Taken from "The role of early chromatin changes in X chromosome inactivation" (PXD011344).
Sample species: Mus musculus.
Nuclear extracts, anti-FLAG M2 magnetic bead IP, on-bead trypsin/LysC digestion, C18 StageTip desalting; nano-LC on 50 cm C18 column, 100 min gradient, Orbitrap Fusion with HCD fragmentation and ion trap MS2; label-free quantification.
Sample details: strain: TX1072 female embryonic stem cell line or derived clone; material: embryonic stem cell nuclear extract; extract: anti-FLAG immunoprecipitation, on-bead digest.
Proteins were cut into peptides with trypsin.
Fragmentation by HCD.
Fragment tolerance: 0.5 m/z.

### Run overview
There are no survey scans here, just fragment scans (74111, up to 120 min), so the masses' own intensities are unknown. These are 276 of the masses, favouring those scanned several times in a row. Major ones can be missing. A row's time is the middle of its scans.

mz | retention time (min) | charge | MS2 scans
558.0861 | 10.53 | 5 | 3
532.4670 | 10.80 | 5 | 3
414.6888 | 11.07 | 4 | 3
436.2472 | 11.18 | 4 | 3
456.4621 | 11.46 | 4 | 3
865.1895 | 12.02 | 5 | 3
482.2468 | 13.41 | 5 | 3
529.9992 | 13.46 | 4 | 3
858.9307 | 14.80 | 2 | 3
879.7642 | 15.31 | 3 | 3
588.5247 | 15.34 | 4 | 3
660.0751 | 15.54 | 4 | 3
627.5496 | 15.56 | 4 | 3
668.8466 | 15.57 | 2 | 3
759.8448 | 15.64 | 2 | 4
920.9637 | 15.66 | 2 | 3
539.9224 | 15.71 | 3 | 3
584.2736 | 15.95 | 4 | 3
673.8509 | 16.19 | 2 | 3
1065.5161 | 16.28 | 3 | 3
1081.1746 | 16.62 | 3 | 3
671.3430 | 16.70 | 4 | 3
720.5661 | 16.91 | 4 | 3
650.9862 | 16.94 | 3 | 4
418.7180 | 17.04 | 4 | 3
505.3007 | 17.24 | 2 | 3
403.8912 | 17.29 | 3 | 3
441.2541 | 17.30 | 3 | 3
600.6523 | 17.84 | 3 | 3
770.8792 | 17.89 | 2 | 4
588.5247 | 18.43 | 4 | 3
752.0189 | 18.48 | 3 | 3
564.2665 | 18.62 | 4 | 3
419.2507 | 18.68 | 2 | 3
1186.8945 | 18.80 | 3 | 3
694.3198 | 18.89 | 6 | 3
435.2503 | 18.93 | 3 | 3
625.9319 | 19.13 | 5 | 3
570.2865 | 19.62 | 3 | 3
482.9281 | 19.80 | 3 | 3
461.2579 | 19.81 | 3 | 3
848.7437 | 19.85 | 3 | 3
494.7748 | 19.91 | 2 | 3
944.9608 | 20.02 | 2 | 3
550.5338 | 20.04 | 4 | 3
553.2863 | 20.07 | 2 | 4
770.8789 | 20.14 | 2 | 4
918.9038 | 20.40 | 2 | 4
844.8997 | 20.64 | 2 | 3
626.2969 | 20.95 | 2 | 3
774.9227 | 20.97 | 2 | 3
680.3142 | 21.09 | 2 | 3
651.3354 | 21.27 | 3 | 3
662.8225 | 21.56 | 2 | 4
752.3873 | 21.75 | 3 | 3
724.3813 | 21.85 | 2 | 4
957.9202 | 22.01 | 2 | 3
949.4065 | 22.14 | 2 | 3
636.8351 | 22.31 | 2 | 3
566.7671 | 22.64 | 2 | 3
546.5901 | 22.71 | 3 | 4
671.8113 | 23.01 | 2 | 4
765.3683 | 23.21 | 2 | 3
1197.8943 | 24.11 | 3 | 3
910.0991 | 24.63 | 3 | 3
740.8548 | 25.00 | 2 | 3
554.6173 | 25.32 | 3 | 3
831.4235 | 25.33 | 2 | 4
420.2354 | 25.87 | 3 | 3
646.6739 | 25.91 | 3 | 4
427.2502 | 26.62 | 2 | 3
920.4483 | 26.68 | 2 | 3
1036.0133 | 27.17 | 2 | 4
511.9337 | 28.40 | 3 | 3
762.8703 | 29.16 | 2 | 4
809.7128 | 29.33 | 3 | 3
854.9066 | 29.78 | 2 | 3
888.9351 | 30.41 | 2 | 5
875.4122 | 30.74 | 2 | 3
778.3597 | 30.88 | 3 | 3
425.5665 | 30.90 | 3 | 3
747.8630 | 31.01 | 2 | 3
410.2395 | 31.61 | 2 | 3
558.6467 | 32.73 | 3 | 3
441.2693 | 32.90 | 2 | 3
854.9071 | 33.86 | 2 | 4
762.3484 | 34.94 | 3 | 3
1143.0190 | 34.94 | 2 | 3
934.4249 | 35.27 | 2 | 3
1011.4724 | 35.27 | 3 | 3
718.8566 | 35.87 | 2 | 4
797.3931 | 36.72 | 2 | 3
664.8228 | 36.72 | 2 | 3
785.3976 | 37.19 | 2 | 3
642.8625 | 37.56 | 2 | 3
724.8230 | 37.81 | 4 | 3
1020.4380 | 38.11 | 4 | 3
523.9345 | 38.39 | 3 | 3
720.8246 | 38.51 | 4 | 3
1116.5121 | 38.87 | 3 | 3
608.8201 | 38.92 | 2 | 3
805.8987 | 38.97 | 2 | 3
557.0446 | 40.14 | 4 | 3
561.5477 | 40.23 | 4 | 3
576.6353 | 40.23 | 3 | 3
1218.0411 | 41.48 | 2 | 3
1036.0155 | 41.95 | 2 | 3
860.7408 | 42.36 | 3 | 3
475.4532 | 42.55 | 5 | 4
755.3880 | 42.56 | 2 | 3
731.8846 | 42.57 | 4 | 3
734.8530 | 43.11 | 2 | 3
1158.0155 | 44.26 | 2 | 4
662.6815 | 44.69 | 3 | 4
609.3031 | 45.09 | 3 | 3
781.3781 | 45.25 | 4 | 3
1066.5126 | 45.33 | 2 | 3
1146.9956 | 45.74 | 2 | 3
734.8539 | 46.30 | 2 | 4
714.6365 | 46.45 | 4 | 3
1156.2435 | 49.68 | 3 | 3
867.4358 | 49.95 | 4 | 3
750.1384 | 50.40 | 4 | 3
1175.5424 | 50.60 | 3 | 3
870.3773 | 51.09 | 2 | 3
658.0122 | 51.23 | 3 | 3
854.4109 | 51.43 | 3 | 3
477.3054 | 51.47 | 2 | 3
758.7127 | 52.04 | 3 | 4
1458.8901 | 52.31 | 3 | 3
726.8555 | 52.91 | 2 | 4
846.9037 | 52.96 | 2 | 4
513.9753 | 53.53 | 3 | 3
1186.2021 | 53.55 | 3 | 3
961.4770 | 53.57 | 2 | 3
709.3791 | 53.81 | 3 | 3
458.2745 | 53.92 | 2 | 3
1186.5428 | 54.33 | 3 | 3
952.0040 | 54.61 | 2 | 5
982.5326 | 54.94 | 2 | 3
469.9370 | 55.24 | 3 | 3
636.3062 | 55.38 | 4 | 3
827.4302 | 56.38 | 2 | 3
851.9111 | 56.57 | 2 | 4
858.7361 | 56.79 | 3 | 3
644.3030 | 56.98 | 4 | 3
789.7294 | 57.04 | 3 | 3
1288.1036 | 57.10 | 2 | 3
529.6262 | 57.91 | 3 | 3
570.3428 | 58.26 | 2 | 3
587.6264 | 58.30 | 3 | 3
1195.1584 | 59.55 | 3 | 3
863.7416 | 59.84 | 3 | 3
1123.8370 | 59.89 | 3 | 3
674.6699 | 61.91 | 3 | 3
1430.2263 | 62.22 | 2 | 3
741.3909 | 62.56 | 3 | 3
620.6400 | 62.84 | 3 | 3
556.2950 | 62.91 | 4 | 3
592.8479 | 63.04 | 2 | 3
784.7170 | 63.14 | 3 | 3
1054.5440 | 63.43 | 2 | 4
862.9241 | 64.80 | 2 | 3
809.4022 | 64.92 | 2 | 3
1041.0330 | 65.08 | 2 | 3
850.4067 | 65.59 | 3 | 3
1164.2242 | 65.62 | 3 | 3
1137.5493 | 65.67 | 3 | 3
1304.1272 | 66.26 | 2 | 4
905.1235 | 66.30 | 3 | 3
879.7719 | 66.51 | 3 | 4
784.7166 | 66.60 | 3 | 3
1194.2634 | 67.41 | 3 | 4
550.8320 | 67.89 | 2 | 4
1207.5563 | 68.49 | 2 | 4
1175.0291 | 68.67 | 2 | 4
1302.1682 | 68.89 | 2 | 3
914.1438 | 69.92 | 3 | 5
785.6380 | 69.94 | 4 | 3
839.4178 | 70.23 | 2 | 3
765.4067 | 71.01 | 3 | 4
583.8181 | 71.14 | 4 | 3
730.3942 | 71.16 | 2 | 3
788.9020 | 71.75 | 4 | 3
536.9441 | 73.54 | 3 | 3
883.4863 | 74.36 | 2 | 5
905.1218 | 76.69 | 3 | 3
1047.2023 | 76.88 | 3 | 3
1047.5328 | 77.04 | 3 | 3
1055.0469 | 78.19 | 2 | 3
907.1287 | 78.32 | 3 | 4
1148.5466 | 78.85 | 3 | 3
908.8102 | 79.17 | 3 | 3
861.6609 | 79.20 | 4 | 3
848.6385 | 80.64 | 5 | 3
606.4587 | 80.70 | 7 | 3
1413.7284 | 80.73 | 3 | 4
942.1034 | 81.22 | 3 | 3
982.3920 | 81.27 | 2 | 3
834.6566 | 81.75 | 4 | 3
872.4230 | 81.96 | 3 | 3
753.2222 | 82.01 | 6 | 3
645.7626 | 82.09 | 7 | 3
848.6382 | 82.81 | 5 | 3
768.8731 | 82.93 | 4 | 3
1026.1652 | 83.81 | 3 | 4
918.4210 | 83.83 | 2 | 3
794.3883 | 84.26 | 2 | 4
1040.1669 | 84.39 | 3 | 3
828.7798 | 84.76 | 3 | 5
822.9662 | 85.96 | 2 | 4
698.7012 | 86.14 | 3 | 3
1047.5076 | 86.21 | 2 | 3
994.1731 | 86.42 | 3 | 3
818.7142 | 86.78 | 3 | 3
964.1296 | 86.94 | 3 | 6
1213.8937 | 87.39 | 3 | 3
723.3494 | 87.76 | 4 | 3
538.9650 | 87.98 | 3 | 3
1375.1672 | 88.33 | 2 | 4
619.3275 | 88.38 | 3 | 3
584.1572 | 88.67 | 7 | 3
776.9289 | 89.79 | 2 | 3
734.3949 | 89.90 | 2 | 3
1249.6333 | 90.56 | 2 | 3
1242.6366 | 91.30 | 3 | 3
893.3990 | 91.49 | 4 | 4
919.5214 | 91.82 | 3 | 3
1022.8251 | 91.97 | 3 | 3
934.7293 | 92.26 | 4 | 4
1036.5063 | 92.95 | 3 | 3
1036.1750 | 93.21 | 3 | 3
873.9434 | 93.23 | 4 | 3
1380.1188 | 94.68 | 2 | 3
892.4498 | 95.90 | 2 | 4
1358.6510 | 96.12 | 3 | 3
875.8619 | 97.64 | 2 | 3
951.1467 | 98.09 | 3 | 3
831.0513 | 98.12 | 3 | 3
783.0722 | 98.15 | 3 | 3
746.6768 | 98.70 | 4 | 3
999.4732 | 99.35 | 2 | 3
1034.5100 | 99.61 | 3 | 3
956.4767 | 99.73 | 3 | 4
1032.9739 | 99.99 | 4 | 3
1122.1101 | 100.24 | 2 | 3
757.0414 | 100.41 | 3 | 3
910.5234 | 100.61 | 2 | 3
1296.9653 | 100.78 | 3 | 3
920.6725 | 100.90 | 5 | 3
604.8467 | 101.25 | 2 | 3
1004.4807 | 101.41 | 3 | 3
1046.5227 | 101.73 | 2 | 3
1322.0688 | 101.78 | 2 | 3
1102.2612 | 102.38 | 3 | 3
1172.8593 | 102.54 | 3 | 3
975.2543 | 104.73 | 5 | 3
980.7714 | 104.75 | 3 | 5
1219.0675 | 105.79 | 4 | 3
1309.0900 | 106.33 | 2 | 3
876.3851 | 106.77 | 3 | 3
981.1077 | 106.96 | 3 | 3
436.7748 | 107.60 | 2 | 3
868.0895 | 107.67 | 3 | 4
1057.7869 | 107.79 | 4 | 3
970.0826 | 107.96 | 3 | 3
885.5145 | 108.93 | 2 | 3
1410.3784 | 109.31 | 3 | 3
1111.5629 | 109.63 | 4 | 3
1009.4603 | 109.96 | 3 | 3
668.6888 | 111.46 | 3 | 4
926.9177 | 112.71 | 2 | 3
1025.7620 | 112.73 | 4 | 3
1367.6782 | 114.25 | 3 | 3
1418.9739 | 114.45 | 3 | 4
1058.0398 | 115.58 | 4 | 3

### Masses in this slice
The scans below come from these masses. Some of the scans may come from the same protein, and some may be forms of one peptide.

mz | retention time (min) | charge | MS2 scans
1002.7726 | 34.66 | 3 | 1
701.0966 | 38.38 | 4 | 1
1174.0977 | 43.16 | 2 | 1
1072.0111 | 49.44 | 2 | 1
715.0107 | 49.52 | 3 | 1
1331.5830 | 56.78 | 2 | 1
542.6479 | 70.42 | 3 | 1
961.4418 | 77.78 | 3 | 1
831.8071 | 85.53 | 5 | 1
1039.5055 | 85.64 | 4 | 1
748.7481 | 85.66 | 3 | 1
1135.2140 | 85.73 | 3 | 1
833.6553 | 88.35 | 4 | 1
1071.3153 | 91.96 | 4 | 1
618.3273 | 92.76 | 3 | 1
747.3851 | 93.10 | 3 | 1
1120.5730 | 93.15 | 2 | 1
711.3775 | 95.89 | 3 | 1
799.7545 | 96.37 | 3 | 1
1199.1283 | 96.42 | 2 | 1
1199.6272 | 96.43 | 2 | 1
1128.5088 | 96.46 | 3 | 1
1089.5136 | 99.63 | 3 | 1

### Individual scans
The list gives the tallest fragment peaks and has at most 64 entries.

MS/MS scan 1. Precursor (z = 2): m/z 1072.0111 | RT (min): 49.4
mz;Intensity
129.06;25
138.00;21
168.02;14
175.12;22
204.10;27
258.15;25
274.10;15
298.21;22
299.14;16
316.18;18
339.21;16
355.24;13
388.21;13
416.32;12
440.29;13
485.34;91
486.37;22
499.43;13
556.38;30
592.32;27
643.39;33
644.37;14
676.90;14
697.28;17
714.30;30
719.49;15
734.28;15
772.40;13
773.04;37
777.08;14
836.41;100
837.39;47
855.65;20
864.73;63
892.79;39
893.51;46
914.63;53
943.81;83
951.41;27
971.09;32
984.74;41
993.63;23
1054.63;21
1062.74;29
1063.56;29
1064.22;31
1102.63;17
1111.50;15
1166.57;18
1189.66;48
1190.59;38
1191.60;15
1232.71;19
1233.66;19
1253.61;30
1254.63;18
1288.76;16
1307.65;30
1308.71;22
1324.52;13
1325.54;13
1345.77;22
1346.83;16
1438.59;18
Assigned peaks:
y7: 836.41
y16++: 914.63
y7 M+1: 837.39
y17++: 971.09
y11: 1253.61
b12: 1307.65
b5: 592.32
y8: 951.41
y1 or a2: 175.12
b3-H2O: 298.21
b12 M+1: 1308.71
y11 M+1: 1254.63
b3: 316.18
y13: 1438.59
y10: 1166.57
y12 M+1: 1325.54
y12: 1324.52
Best match: TTIFEINASSKDPSSQMMR - secure

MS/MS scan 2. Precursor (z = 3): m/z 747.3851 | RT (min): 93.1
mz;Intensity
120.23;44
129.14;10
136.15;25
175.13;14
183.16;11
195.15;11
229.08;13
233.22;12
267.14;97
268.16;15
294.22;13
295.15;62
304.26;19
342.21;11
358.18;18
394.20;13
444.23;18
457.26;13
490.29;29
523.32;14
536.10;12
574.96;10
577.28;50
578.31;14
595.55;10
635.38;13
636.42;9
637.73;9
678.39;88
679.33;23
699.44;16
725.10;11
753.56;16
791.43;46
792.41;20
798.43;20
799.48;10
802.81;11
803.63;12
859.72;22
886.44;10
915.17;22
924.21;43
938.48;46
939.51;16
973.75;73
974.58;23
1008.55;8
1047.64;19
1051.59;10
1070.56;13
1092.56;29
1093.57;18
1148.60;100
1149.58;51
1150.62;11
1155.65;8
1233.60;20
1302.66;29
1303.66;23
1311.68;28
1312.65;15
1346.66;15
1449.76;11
Assigned peaks:
y10: 1148.60
a2: 267.14
y6: 678.39
y17++: 973.75
b2: 295.15
y10 M+1: 1149.58
y5: 577.28
y8: 938.48
y7: 791.43
F immonium: 120.23
y16++: 924.21
b11: 1302.66
b9: 1092.56
y4: 490.29
y11: 1311.68
Y immonium: 136.15
y6 M+1: 679.33
b11 M+1: 1303.66
y16-H2O++: 915.17
y15++: 859.72
y2: 304.26
b9 M+1: 1093.57
y8 M+1: 939.51
y13++: 753.56
y11 M+1: 1312.65
y5 M+1: 578.31
y1: 175.13
b4: 523.32
b3: 394.20
b12: 1449.76
y12++: 725.10
y14++: 802.81
b10++: 595.55
y9: 1051.59
y10++: 574.96
Best match: FFVEIVGHYPLFLTSGEER - secure

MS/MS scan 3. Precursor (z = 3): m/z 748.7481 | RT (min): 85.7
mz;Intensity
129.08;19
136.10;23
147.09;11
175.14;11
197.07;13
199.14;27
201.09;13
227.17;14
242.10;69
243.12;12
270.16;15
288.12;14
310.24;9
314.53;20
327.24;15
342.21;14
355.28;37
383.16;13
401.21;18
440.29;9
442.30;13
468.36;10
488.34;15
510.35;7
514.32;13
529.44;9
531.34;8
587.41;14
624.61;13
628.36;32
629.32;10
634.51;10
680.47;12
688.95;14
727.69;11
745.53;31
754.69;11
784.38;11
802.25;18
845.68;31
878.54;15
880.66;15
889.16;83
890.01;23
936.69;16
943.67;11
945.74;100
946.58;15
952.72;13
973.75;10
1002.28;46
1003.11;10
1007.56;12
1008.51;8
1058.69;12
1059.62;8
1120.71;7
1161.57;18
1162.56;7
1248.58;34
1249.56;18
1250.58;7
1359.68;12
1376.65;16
Assigned peaks:
y17++: 945.74
y16++: 889.16
b3: 242.10
y18++: 1002.28
b4: 355.28
y11: 1248.58
y13++: 745.53
y15++: 845.68
b2: 129.08
y14++: 802.25
y11 M+1: 1249.56
y10: 1161.57
y12: 1376.65
y4: 488.34
a4: 327.24
y5: 587.41
y12++: 688.95
y19++ or y9: 1058.69
y12-NH3: 1359.68
y8: 943.67
y1: 147.09
b5: 468.36
a5: 440.29
y10 M+1: 1162.56
Best match: GAIILSSLLQSCDQEVVNKVK - secure

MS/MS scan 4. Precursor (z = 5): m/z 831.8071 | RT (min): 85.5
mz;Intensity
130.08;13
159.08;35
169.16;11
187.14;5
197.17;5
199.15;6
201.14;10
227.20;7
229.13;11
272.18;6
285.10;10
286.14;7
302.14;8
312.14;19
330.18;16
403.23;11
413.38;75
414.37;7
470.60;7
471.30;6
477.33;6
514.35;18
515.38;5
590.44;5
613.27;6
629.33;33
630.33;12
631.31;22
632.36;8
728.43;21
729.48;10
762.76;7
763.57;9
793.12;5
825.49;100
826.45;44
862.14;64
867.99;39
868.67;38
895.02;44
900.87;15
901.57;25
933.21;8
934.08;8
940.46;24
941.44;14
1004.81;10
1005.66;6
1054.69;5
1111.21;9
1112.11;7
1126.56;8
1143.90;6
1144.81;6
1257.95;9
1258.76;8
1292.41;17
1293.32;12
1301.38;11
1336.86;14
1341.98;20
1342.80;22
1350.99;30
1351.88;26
Assigned peaks:
y7: 825.49
y7++: 413.38
y7 M+1: 826.45
b21+++: 867.99
W immonium: 159.08
y5: 629.33
b22++: 1350.99
y8: 940.46
y6: 728.43
y4: 514.35
b21-H2O++: 1292.41
b22+++: 900.87
y8 M+1: 941.44
y5 M+1: 630.33
b21++: 1301.38
b16++: 1004.81
y6 M+1: 729.48
b20++: 1257.95
b27+++: 1111.21
b23+++: 933.21
y9: 1126.56
b2: 227.20
y2: 272.18
b4: 477.33
a2: 199.15
y4 M+1: 515.38
b5: 590.44
Best match: LLLHLEELQMEHDIRHYDLDSVPMTWDPVDQNPR - probable

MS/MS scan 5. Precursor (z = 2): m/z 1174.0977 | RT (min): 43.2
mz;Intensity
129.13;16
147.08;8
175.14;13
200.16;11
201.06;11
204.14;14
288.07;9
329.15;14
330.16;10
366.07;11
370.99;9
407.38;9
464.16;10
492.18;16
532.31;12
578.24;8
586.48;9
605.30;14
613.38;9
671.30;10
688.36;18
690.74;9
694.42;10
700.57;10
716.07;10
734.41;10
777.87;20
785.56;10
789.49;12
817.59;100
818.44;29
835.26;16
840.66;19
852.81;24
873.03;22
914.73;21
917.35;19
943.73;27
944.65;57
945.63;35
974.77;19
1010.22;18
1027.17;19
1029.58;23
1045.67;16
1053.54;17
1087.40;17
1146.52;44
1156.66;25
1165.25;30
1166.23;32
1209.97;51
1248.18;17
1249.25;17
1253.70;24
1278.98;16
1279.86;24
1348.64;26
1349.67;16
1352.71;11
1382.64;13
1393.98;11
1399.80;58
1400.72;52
Assigned peaks:
y13: 1399.80
y13 M+1: 1400.72
precursor-H2O++: 1165.25
y9: 1029.58
y18++: 1010.22
b9: 1045.67
b7: 835.26
y1-H2O: 129.13
b4: 492.18
b5: 605.30
b3: 329.15
y13-NH3: 1382.64
b2: 200.16
a4: 464.16
b6: 734.41
y13++: 700.57
y3: 407.38
y1: 147.08
Best match: AQEYLETLPSGEHSGVNKFLK - secure

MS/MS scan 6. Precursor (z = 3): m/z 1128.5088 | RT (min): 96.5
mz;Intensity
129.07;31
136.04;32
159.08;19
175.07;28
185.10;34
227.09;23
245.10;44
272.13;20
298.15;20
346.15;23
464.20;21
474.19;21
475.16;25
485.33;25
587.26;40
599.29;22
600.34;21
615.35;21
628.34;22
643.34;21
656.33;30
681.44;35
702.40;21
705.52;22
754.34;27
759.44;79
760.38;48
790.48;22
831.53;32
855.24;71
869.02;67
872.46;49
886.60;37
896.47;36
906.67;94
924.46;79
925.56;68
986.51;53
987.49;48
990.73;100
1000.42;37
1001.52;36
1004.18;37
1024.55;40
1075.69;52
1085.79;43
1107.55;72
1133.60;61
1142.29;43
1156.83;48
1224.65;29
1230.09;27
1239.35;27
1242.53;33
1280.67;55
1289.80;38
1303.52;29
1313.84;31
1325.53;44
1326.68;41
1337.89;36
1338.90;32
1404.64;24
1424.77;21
Assigned peaks:
y18++: 990.73
y7: 759.44
b10-H3PO4: 924.46
y10: 1133.60
y11: 1280.67
y9: 986.51
y8: 872.46
y7 M+1: 760.38
y5: 587.26
b13: 1303.52
y1: 175.07
b8: 754.34
b6: 485.33
b14: 1404.64
y3: 346.15
b3-NH3: 227.09
y6: 702.40
y4: 474.19
Best match: DGAGSPLRTS(+79.97)PPSTPSSPDDTFFNLGDLQNGR - uncertain; DGAGS(+79.97)PLRTSPPSTPSSPDDTFFNLGDLQNGR - outside chance; DGAGSPLRT(+79.97)SPPSTPSSPDDTFFNLGDLQNGR - outside chance

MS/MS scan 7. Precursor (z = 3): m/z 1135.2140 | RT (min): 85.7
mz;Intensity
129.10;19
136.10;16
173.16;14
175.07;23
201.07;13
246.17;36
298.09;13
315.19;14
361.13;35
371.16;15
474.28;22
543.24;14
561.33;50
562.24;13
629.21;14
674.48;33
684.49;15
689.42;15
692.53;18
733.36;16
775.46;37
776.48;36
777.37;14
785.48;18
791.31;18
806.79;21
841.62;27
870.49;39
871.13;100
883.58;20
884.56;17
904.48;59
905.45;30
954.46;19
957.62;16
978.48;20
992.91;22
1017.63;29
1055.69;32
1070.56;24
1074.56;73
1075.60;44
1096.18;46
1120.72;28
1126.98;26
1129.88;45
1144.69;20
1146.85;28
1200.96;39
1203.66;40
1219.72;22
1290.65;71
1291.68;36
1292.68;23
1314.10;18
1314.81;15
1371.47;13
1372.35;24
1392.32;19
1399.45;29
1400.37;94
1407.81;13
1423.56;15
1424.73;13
Assigned peaks:
y10: 1074.56
y12: 1290.65
y8: 904.48
y5: 561.33
y10 M+1: 1075.60
y11: 1203.66
y7: 775.46
y12 M+1: 1291.68
y2: 246.17
y3: 361.13
y6: 674.48
y8 M+1: 905.45
y9: 1017.63
b17-H2O++: 841.62
b11: 1070.56
y1: 175.07
y4: 474.28
b16++: 806.79
b19++: 957.62
Y immonium: 136.10
y5-H2O: 543.24
y5 M+1: 562.24
Best match: GSINGYHVNGAINDAESVDSLSEGLETLSIDAR - probable

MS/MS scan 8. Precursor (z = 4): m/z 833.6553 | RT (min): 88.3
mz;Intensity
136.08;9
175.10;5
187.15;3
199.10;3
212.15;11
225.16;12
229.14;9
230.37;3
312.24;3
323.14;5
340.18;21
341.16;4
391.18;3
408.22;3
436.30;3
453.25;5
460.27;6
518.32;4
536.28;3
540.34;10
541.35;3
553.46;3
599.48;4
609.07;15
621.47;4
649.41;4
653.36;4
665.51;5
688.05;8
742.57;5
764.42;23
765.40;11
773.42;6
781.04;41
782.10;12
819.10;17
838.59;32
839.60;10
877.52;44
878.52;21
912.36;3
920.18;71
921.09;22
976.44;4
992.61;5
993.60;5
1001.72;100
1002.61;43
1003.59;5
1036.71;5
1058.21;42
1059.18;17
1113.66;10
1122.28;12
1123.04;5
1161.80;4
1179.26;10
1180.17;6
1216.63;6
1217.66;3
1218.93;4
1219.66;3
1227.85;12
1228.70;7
Assigned peaks:
y17++: 1001.72
y16++: 920.18
b8: 877.52
y18++: 1058.21
y14++: 781.04
y15++: 838.59
b7: 764.42
b8 M+1: 878.52
y21+++: 819.10
b11++: 609.07
b2: 225.16
y21++: 1227.85
y19++: 1122.28
b4++: 212.15
b7 M+1: 765.40
y20++: 1179.26
Y immonium: 136.08
y12++: 688.05
b11: 1216.63
y3: 460.27
y6: 773.42
b12++: 665.51
y1: 175.10
b6: 649.41
b5-H2O: 518.32
b11 M+1: 1217.66
b5: 536.28
Best match: SHPTILDIPNQLYYDGELQACADVVDRER via the M+1 peak - favoured; SHPTILDIPNQ(+0.98)LYYDGELQACADVVDRER - outside chance

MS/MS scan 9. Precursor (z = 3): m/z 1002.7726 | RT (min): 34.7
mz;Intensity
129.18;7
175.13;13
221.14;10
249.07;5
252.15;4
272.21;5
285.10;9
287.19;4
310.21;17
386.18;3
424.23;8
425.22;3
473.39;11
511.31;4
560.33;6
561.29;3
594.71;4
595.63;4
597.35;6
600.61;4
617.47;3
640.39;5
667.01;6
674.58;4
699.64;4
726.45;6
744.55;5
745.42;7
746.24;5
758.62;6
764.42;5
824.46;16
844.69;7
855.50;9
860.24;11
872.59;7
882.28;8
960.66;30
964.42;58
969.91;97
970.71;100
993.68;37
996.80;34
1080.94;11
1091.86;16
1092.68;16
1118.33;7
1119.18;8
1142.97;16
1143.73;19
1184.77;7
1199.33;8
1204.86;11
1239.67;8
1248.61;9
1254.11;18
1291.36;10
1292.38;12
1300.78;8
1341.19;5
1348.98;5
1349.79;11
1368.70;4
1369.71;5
Assigned peaks:
y16++: 969.91
precursor-H2O+++: 996.80
b3: 310.21
y7: 824.46
b19++: 1091.86
y22++: 1292.38
y4: 473.39
y8-H3PO4: 855.50
y21++: 1248.61
b4: 424.23
y21-H2O++: 1239.67
y1-H2O: 129.18
y11++: 667.01
y7-H3PO4: 726.45
y5: 560.33
b6: 640.39
b14-H2O++: 764.42
y24-H3PO4++: 1368.70
b5: 511.31
Best match: TAHNSEADLEESFNEHELEPS(+79.97)SPKTK - favoured; TAHNSEADLEESFNEHELEPSS(+79.97)PKTK - outside chance

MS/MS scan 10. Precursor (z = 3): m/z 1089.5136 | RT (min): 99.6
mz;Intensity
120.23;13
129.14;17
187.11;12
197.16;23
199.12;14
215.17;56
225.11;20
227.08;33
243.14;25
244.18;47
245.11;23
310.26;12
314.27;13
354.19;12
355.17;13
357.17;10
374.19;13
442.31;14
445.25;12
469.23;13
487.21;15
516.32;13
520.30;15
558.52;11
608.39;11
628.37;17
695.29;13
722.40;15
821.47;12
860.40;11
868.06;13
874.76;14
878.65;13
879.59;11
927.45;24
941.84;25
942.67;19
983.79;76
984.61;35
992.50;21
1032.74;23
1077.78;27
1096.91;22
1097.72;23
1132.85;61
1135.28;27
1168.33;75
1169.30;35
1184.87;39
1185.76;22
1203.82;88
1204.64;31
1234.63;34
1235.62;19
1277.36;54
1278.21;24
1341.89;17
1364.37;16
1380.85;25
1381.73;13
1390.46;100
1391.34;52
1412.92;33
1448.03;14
Assigned peaks:
y26++: 1390.46
y23++: 1203.82
y22++: 1168.33
y21++: 1132.85
a2: 215.17
y24++: 1277.36
y2: 244.18
b2: 243.14
y20++: 1097.72
b2-H2O: 225.11
y1-H2O: 129.14
y4: 520.30
y6: 722.40
b4: 487.21
b27++ or y27++: 1448.03
F immonium: 120.23
y8: 878.65
b4-H2O: 469.23
y3-H2O or b3-NH3: 355.17
b6-H2O: 695.29
y7: 821.47
b3-H2O: 354.19
b7: 860.40
Best match: ELEDPEFAAAETLDRTGSVLEN(+0.98)GVSDFEPK - uncertain; ELEDPEFAAAETLDRTGSVLENGVSDFEPK via the M+1 peak - outside chance

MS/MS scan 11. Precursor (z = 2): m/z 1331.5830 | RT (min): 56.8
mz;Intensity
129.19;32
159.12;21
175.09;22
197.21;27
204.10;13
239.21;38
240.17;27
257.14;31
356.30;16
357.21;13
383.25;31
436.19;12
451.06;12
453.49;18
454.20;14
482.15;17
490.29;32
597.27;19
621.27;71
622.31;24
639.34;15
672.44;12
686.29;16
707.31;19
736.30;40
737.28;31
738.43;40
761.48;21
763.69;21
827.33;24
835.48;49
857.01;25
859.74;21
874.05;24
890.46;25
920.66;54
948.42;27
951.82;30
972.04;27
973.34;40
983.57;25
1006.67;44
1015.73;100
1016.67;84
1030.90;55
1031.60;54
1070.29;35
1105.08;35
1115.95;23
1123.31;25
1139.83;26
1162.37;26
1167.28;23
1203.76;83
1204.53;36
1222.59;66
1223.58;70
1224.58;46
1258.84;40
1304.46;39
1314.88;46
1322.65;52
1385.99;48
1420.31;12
Assigned peaks:
y20++: 1203.76
y5: 621.27
precursor-H2O++: 1322.65
y7 or b7-H2O: 835.48
b6: 738.43
y6: 736.30
b2-H2O: 239.21
y4: 490.29
b2: 257.14
y8: 948.42
y1: 175.09
W immonium: 159.12
b4: 453.49
b5: 639.34
b4-NH3: 436.19
Best match: KQPVWVDEDDEDEEIVDMSNNR - probable

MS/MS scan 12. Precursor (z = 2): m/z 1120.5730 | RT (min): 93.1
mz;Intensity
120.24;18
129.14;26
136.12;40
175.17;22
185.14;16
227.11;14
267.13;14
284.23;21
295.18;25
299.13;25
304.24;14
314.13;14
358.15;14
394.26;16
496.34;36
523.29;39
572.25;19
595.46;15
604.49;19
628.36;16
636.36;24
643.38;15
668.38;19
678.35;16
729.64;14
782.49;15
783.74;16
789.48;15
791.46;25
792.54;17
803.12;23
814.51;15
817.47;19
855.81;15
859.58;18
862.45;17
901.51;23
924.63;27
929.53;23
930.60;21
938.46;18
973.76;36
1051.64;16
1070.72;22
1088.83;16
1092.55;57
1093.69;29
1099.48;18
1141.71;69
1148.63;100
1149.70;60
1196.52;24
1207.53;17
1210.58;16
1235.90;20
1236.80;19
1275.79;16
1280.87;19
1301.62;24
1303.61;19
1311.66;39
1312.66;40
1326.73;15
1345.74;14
Same neutral mass as scan 2, in a different charge state and at about the same time. Recurring here: that scan's y7, y8, y9, y10, y11, y14++, y15++ and y17++.
Assigned peaks:
y10: 1148.63
y10 M+1: 1149.70
b9: 1092.55
Y immonium: 136.12
y11 M+1: 1312.66
y11: 1311.66
b4: 523.29
y17++: 973.76
b9 M+1: 1093.69
y7: 791.46
b2: 295.18
b5: 636.36
a8: 901.51
y14++: 803.12
b8: 929.53
y1: 175.17
y8: 938.46
y15++: 859.58
y9: 1051.64
y6: 678.35
b3: 394.26
b10++: 595.46
a2: 267.13
y2: 304.24
Best match: FFVEIVGHYPLFLTSGEER - secure

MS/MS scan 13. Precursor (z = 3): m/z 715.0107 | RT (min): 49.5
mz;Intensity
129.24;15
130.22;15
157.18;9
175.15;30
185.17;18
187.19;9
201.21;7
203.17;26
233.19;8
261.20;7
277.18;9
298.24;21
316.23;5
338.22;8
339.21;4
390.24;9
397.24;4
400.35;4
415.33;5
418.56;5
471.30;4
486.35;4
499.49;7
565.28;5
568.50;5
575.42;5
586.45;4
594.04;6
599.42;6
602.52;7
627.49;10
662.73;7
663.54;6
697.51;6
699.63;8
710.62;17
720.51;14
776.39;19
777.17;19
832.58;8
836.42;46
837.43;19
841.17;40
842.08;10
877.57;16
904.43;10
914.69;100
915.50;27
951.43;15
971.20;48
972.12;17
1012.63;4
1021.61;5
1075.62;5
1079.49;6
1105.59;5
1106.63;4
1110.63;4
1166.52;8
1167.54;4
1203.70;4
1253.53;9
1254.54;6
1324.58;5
Same neutral mass as scan 1, in a different charge state and at about the same time. Shared peaks include scan 1's b3, y7, y8, y10, y11, y12, y16++ and y17++.
Assigned peaks:
y16++: 914.69
y17++: 971.20
y7: 836.42
y15++: 841.17
y1: 175.15
b2: 203.17
b3-H2O: 298.24
y14++: 776.39
y7 M+1: 837.43
b2-H2O: 185.17
y8: 951.43
y11++: 627.49
y1-H2O: 157.18
y11: 1253.53
y10: 1166.52
y12++: 662.73
y9: 1079.49
y11 M+1: 1254.54
b3: 316.23
y18++: 1021.61
y4: 565.28
y12: 1324.58
y10 M+1: 1167.54
y18-H2O++: 1012.63
Best match: TTIFEINASSKDPSSQMMR - secure

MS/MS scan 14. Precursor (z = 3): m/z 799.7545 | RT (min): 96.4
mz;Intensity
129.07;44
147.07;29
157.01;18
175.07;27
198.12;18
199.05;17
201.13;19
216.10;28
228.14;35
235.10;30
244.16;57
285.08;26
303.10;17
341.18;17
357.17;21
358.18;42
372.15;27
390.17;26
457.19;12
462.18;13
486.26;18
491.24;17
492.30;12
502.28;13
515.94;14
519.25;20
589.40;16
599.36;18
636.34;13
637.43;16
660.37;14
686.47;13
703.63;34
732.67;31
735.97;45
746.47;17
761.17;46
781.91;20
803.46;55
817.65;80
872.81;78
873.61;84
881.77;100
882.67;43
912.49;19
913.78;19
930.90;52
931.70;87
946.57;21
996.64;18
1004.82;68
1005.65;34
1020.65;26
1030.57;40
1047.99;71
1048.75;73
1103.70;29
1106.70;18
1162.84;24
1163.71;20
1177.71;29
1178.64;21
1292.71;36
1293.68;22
Assigned peaks:
y15++: 881.77
y14++: 817.65
y18++: 1047.99
y17++: 1004.82
y2: 244.16
y7: 803.46
y16++: 930.90
y13++: 761.17
y1-H2O: 129.07
y3: 358.18
y9: 1030.57
y11: 1292.71
y12++: 703.63
y10: 1177.71
y1: 147.07
b4-H2O: 372.15
b2: 175.07
b3-H2O: 285.08
b18++: 1020.65
b4: 390.17
y11 M+1: 1293.68
y10 M+1: 1178.64
b5-H2O: 519.25
b2-H2O: 157.01
y5: 599.36
y4: 486.26
y6: 746.47
y3-NH3: 341.18
b3: 303.10
y10++: 589.40
y9++: 515.94
b6: 636.34
Best match: SSQSFVQLDLDFNLGFLKNPK - secure

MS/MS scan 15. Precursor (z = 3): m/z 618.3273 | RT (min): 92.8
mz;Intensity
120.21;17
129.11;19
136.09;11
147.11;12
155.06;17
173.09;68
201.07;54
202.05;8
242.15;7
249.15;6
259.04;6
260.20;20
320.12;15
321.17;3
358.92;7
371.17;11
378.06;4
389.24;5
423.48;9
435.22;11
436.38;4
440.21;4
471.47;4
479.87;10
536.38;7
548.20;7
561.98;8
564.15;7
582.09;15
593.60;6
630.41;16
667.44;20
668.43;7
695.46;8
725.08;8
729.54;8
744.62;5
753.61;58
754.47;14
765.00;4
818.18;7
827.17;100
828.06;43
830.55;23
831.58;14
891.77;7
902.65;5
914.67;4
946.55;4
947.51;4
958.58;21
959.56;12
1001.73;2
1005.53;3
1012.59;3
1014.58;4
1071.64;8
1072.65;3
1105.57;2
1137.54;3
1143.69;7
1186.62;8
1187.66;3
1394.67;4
Assigned peaks:
y14++: 827.17
a2: 173.09
y13++: 753.61
b2: 201.07
y7: 830.55
y8: 958.58
y2: 260.20
y11++: 667.44
y1-H2O: 129.11
F immonium: 120.21
y5: 630.41
a3: 320.12
y7 M+1: 831.58
y8 M+1: 959.56
y1: 147.11
y3-H2O: 371.17
y8++: 479.87
y9: 1071.64
y10: 1186.62
y6: 729.54
y12++: 725.08
y2-H2O: 242.15
y15++: 891.77
y9++: 536.38
y3: 389.24
y9 M+1: 1072.65
y10 M+1: 1187.66
b9-H2O: 1005.53
Best match: AEFGDFDIKTVLQEIK - secure

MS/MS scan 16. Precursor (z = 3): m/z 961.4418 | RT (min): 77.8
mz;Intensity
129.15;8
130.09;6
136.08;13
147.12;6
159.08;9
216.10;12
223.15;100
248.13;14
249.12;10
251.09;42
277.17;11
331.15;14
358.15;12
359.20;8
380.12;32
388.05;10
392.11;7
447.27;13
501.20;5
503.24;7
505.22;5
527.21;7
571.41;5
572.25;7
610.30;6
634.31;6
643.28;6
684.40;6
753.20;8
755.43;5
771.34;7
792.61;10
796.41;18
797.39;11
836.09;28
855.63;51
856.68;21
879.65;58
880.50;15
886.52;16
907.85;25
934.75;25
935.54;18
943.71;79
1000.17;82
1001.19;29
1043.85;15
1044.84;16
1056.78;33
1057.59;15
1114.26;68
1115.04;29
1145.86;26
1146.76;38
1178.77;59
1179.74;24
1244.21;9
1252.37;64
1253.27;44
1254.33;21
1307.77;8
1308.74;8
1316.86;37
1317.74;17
Assigned peaks:
a2: 223.15
y17++: 1000.17
y16++: 943.71
y19++: 1114.26
y21++: 1252.37
y20++: 1178.77
y15++: 879.65
b2: 251.09
y22++: 1316.86
y18++: 1056.78
b3: 380.12
y14++: 836.09
y6: 796.41
b18++: 1043.85
y2: 248.13
y4: 447.27
Y immonium: 136.08
y3-H2O: 358.15
y6 M+1: 797.39
y13++: 792.61
W immonium: 159.08
y1-H2O: 129.15
y22-H2O++: 1307.77
b6-H2O: 753.20
b4: 527.21
b6: 771.34
y1: 147.12
y5: 610.30
y11++: 684.40
Best match: SYEFEDLLQSSSENSRVDWYAQTK - secure

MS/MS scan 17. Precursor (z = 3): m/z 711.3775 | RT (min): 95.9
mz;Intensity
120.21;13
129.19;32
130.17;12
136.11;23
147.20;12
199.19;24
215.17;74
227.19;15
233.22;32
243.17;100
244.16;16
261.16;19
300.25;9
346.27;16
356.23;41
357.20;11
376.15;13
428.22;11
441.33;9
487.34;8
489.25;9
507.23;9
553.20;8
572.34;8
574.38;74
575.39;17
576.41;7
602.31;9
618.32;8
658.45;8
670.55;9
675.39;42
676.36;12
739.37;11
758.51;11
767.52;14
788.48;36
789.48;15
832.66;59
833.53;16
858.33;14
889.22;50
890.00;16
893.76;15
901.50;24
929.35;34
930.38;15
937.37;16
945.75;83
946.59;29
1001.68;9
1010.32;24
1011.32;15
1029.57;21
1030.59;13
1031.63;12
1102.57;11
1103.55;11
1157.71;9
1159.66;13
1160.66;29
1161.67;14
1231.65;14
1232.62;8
Assigned peaks:
b2: 243.17
y16++: 945.75
a2: 215.17
y5: 574.38
y14++: 832.66
y15++: 889.22
y6: 675.39
b3: 356.23
y7: 788.48
b16++: 929.35
y1-H2O: 129.19
y8: 901.50
y17++: 1010.32
y9: 1029.57
y5 M+1: 575.39
y3: 346.27
y7 M+1: 789.48
b10: 1231.65
y9 M+1: 1030.59
y6 M+1: 676.36
y1: 147.20
b9: 1103.55
b3 M+1: 357.20
y10: 1157.71
a4: 441.33
b10 M+1: 1232.62
a5: 572.34
y6-NH3: 658.45
Best match: LELIMDEMKQILTPMAQK - secure

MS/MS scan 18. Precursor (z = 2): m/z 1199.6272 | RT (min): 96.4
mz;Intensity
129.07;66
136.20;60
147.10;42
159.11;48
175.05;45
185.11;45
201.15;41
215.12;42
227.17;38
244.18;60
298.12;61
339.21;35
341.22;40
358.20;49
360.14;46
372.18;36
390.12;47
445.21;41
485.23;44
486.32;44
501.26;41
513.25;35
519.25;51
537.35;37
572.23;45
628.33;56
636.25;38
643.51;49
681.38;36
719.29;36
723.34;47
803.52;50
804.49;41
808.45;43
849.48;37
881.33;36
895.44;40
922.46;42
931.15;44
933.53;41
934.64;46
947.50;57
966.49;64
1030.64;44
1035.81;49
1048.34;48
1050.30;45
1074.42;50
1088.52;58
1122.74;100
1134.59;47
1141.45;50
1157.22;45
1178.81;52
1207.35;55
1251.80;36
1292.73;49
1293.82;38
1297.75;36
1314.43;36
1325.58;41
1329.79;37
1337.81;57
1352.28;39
Assigned peaks:
y1-H2O: 129.07
y2: 244.18
b5-H2O: 519.25
y7: 803.52
y11: 1292.73
y3: 358.20
b4: 390.12
b2: 175.05
y9: 1030.64
y16++: 931.15
y1 or a2: 147.10
b6: 636.25
y11 M+1: 1293.82
b5: 537.35
b4-H2O: 372.18
Best match: SSQSFVQLDLDFNLGFLKNPK via the M+1 peak - secure

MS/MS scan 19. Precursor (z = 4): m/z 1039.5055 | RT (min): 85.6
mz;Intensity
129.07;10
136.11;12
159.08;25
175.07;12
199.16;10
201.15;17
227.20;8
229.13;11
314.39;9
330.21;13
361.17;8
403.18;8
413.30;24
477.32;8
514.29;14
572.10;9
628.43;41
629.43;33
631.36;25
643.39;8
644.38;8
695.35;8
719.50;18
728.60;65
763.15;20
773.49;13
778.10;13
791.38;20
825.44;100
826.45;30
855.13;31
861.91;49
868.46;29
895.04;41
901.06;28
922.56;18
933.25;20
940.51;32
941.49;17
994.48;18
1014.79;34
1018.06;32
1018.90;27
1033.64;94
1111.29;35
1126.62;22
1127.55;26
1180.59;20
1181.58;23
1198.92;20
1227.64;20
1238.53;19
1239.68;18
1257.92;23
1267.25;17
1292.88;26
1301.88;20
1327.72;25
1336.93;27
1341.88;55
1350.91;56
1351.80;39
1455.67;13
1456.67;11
The same neutral mass as scan 4, in a different charge state and at about the same time. Shared peaks include scan 4's b22++, b22+++, b27+++, y4, y7, y7++, y8 and y9.
Assigned peaks:
y7: 825.44
y6 or y12++: 728.60
b22++: 1350.91
b22-H2O++: 1341.88
b27+++: 1111.29
y8: 940.51
y7 M+1: 826.45
b22+++: 901.06
W immonium: 159.08
y7++: 413.30
b20++: 1257.92
y9: 1126.62
y10: 1227.64
y8-H2O: 922.56
b6: 719.50
y8 M+1: 941.49
y4: 514.29
y13++: 778.10
y12: 1455.67
y1: 175.07
Y immonium: 136.11
y12 M+1: 1456.67
a2: 199.16
b2: 227.20
b4: 477.32
Best match: LLLHLEELQMEHDIRHYDLDSVPMTWDPVDQNPR - secure

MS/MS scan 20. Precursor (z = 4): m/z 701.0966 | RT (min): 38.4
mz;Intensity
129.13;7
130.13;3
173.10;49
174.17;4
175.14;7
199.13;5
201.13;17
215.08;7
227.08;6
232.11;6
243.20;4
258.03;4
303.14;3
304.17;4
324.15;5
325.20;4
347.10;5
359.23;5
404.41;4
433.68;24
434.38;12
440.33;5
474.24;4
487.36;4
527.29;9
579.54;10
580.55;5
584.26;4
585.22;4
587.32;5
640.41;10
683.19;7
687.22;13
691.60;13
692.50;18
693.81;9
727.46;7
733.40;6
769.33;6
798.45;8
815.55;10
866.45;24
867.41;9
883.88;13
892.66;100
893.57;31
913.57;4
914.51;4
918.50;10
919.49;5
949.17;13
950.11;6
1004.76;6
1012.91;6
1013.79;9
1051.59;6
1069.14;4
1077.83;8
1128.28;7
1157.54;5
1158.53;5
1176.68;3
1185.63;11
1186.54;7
Assigned peaks:
y16++: 892.66
a2: 173.10
y7++: 433.68
y7: 866.45
b2: 201.13
y17++: 949.17
y16-H2O++ or y16-NH3++: 883.88
y21++: 1185.63
y5: 640.41
y14++: 815.55
y7 M+1: 867.41
y4: 527.29
y19++: 1077.83
y1: 175.14
y20++: 1128.28
y6: 769.33
y9: 1051.59
y3: 440.33
b3: 304.17
Best match: TVCQDTEQLPGPRPIDGQPELSQHR - secure

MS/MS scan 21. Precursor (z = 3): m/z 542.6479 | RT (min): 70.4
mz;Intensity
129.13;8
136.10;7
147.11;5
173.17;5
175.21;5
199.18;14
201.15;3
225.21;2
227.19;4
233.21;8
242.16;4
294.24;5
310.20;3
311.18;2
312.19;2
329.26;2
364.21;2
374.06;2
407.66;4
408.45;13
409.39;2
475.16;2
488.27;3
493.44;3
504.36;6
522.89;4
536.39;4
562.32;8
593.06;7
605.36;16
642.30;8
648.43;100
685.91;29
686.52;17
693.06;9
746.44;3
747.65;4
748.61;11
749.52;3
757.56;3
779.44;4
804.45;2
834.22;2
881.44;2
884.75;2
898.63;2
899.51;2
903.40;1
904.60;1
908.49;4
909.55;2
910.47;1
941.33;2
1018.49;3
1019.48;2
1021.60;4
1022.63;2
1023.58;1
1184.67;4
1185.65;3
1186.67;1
Assigned peaks:
b5: 605.36
y12-NH3++: 748.61
y11++: 693.06
y1-H2O: 129.13
Y immonium: 136.10
y9++: 593.06
y4: 504.36
y1: 147.11
y2: 294.24
y7: 908.49
y8: 1021.60
b2: 242.16
y9: 1184.67
y6: 779.44
y9 M+1: 1185.65
b8++: 488.27
y7 M+1: 909.55
b2-NH3: 225.21
y8 M+1: 1022.63
Best match: IQSIYLEKFPIFK - secure

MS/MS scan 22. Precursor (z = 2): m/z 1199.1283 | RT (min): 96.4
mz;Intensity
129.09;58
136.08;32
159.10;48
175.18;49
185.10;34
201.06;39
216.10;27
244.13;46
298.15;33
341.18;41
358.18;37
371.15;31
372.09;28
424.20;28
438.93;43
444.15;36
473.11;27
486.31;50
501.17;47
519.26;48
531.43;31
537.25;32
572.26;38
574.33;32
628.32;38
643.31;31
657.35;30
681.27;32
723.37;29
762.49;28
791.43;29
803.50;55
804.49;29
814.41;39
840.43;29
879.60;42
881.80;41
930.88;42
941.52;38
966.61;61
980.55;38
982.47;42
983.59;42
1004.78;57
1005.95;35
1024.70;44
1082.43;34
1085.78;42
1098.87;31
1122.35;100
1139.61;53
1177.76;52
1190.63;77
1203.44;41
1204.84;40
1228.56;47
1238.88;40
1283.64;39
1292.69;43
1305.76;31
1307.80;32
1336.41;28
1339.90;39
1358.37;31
The same neutral mass as scan 14, at another charge and at about the same time. Recurring here: scan 14's b2, y2, y3, y4, y7, y10, y11 and y17++.
Assigned peaks:
y1-H2O: 129.09
y17++: 1004.78
y7: 803.50
y10: 1177.76
y4: 486.31
b2: 175.18
b5-H2O: 519.26
y2: 244.13
y11: 1292.69
y3: 358.18
b5: 537.25
y7 M+1: 804.49
Best match: SSQSFVQLDLDFNLGFLKNPK - secure

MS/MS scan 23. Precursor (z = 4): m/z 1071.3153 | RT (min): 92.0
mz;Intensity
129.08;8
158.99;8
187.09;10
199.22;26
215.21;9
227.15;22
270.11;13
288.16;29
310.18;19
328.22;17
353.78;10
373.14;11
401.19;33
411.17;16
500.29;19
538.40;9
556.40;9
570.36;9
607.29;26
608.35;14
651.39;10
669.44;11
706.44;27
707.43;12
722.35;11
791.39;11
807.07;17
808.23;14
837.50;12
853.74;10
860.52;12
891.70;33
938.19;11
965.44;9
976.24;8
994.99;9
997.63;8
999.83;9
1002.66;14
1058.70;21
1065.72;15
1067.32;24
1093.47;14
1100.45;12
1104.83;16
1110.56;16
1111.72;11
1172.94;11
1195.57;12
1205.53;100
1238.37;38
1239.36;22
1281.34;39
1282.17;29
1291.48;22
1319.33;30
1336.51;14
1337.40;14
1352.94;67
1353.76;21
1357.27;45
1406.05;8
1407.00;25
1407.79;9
Assigned peaks:
y35+++: 1281.34
y34+++: 1238.37
a2: 199.22
y5: 607.29
b2: 227.15
y2: 310.18
b3: 328.22
y3: 411.17
y9: 1093.47
b25++: 1336.51
y5 M+1: 608.35
y7: 837.50
b6: 669.44
y6: 722.35
b6-H2O: 651.39
y8: 965.44
b5: 570.36
y1-H2O: 129.08
Best match: LLTLEVPGVAESRPSVLRGDHLFALLSSETQQDDPVTYK via the M+1 peak - favoured; LLTLEVPGVAESRPSVLRGDHLFALLSSETQ(+0.98)QDDPVTYK - outside chance

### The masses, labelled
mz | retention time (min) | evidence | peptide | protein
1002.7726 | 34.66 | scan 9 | TAHNSEADLEESFNEHELEPS(+79.97)SPKTK (site uncertain) | Phf6
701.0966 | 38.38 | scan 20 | TVCQDTEQLPGPRPIDGQPELSQHR | Dennd2a
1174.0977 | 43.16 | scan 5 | AQEYLETLPSGEHSGVNKFLK | Dennd2a
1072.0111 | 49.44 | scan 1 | TTIFEINASSKDPSSQMMR | Ddx54
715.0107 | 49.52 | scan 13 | TTIFEINASSKDPSSQMMR | Ddx54
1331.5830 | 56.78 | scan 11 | KQPVWVDEDDEDEEIVDMSNNR | Utp18
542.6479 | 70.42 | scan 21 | IQSIYLEKFPIFK | Utp18
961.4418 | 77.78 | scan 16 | SYEFEDLLQSSSENSRVDWYAQTK | Dennd2a
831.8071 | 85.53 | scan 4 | LLLHLEELQMEHDIRHYDLDSVPMTWDPVDQNPR | Mov10
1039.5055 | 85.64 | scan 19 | LLLHLEELQMEHDIRHYDLDSVPMTWDPVDQNPR | Mov10
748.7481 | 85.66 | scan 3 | GAIILSSLLQSCDQEVVNKVK | Pum3
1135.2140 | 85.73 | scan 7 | GSINGYHVNGAINDAESVDSLSEGLETLSIDAR | Spats2
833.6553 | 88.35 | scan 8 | SHPTILDIPNQLYYDGELQACADVVDRER via the M+1 peak (uncertain) | Mov10, if the peptide is right
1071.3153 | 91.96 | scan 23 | LLTLEVPGVAESRPSVLRGDHLFALLSSETQQDDPVTYK via the M+1 peak (uncertain) | Mov10
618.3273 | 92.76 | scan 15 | AEFGDFDIKTVLQEIK | Phf6
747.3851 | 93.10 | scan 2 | FFVEIVGHYPLFLTSGEER | Dennd2a
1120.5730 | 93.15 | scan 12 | FFVEIVGHYPLFLTSGEER | Dennd2a
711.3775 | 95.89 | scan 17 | LELIMDEMKQILTPMAQK | Pum3
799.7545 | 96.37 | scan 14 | SSQSFVQLDLDFNLGFLKNPK | Mov10
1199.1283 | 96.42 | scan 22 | SSQSFVQLDLDFNLGFLKNPK | Mov10
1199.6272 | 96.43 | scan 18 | SSQSFVQLDLDFNLGFLKNPK via the M+1 peak | Mov10
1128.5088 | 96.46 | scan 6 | DGAGSPLRTS(+79.97)PPSTPSSPDDTFFNLGDLQNGR (site uncertain) | Dennd2a
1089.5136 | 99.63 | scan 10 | ELEDPEFAAAETLDRTGSVLEN(+0.98)GVSDFEPK (only a guess) | Spats2, if the peptide is right

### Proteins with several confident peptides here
- Scans 2, 5, 6, 12, 16 and 20: 5 peptides of DENN domain-containing protein 2A (Dennd2a, Q8C4S8). These scans cover residues 119-143, 327-350, 437-468, 899-917 and 968-988 of its 1000 residues.
- Scans 3 and 17: 2 peptides of Pumilio homolog 3 (Pum3, Q8BKS9). These scans cover residues 301-318 and 598-618 of its 647 residues.
- Scans 4, 14, 18, 19, 22 and 23: 3 peptides of Putative helicase MOV-10 (Mov10, P23249). These scans cover residues 343-415 and 884-904 of its 1004 residues. Scan 8 may belong here too.
- Scans 9 and 15: 2 peptides of PHD finger protein 6 (Phf6, Q9D4J7). These scans cover residues 134-159 and 258-273 of its 364 residues.
- Scans 11 and 21: 2 peptides of U3 small nucleolar RNA-associated protein 18 homolog (Utp18, Q5SSI6). These scans cover residues 133-154 and 284-296 of its 552 residues.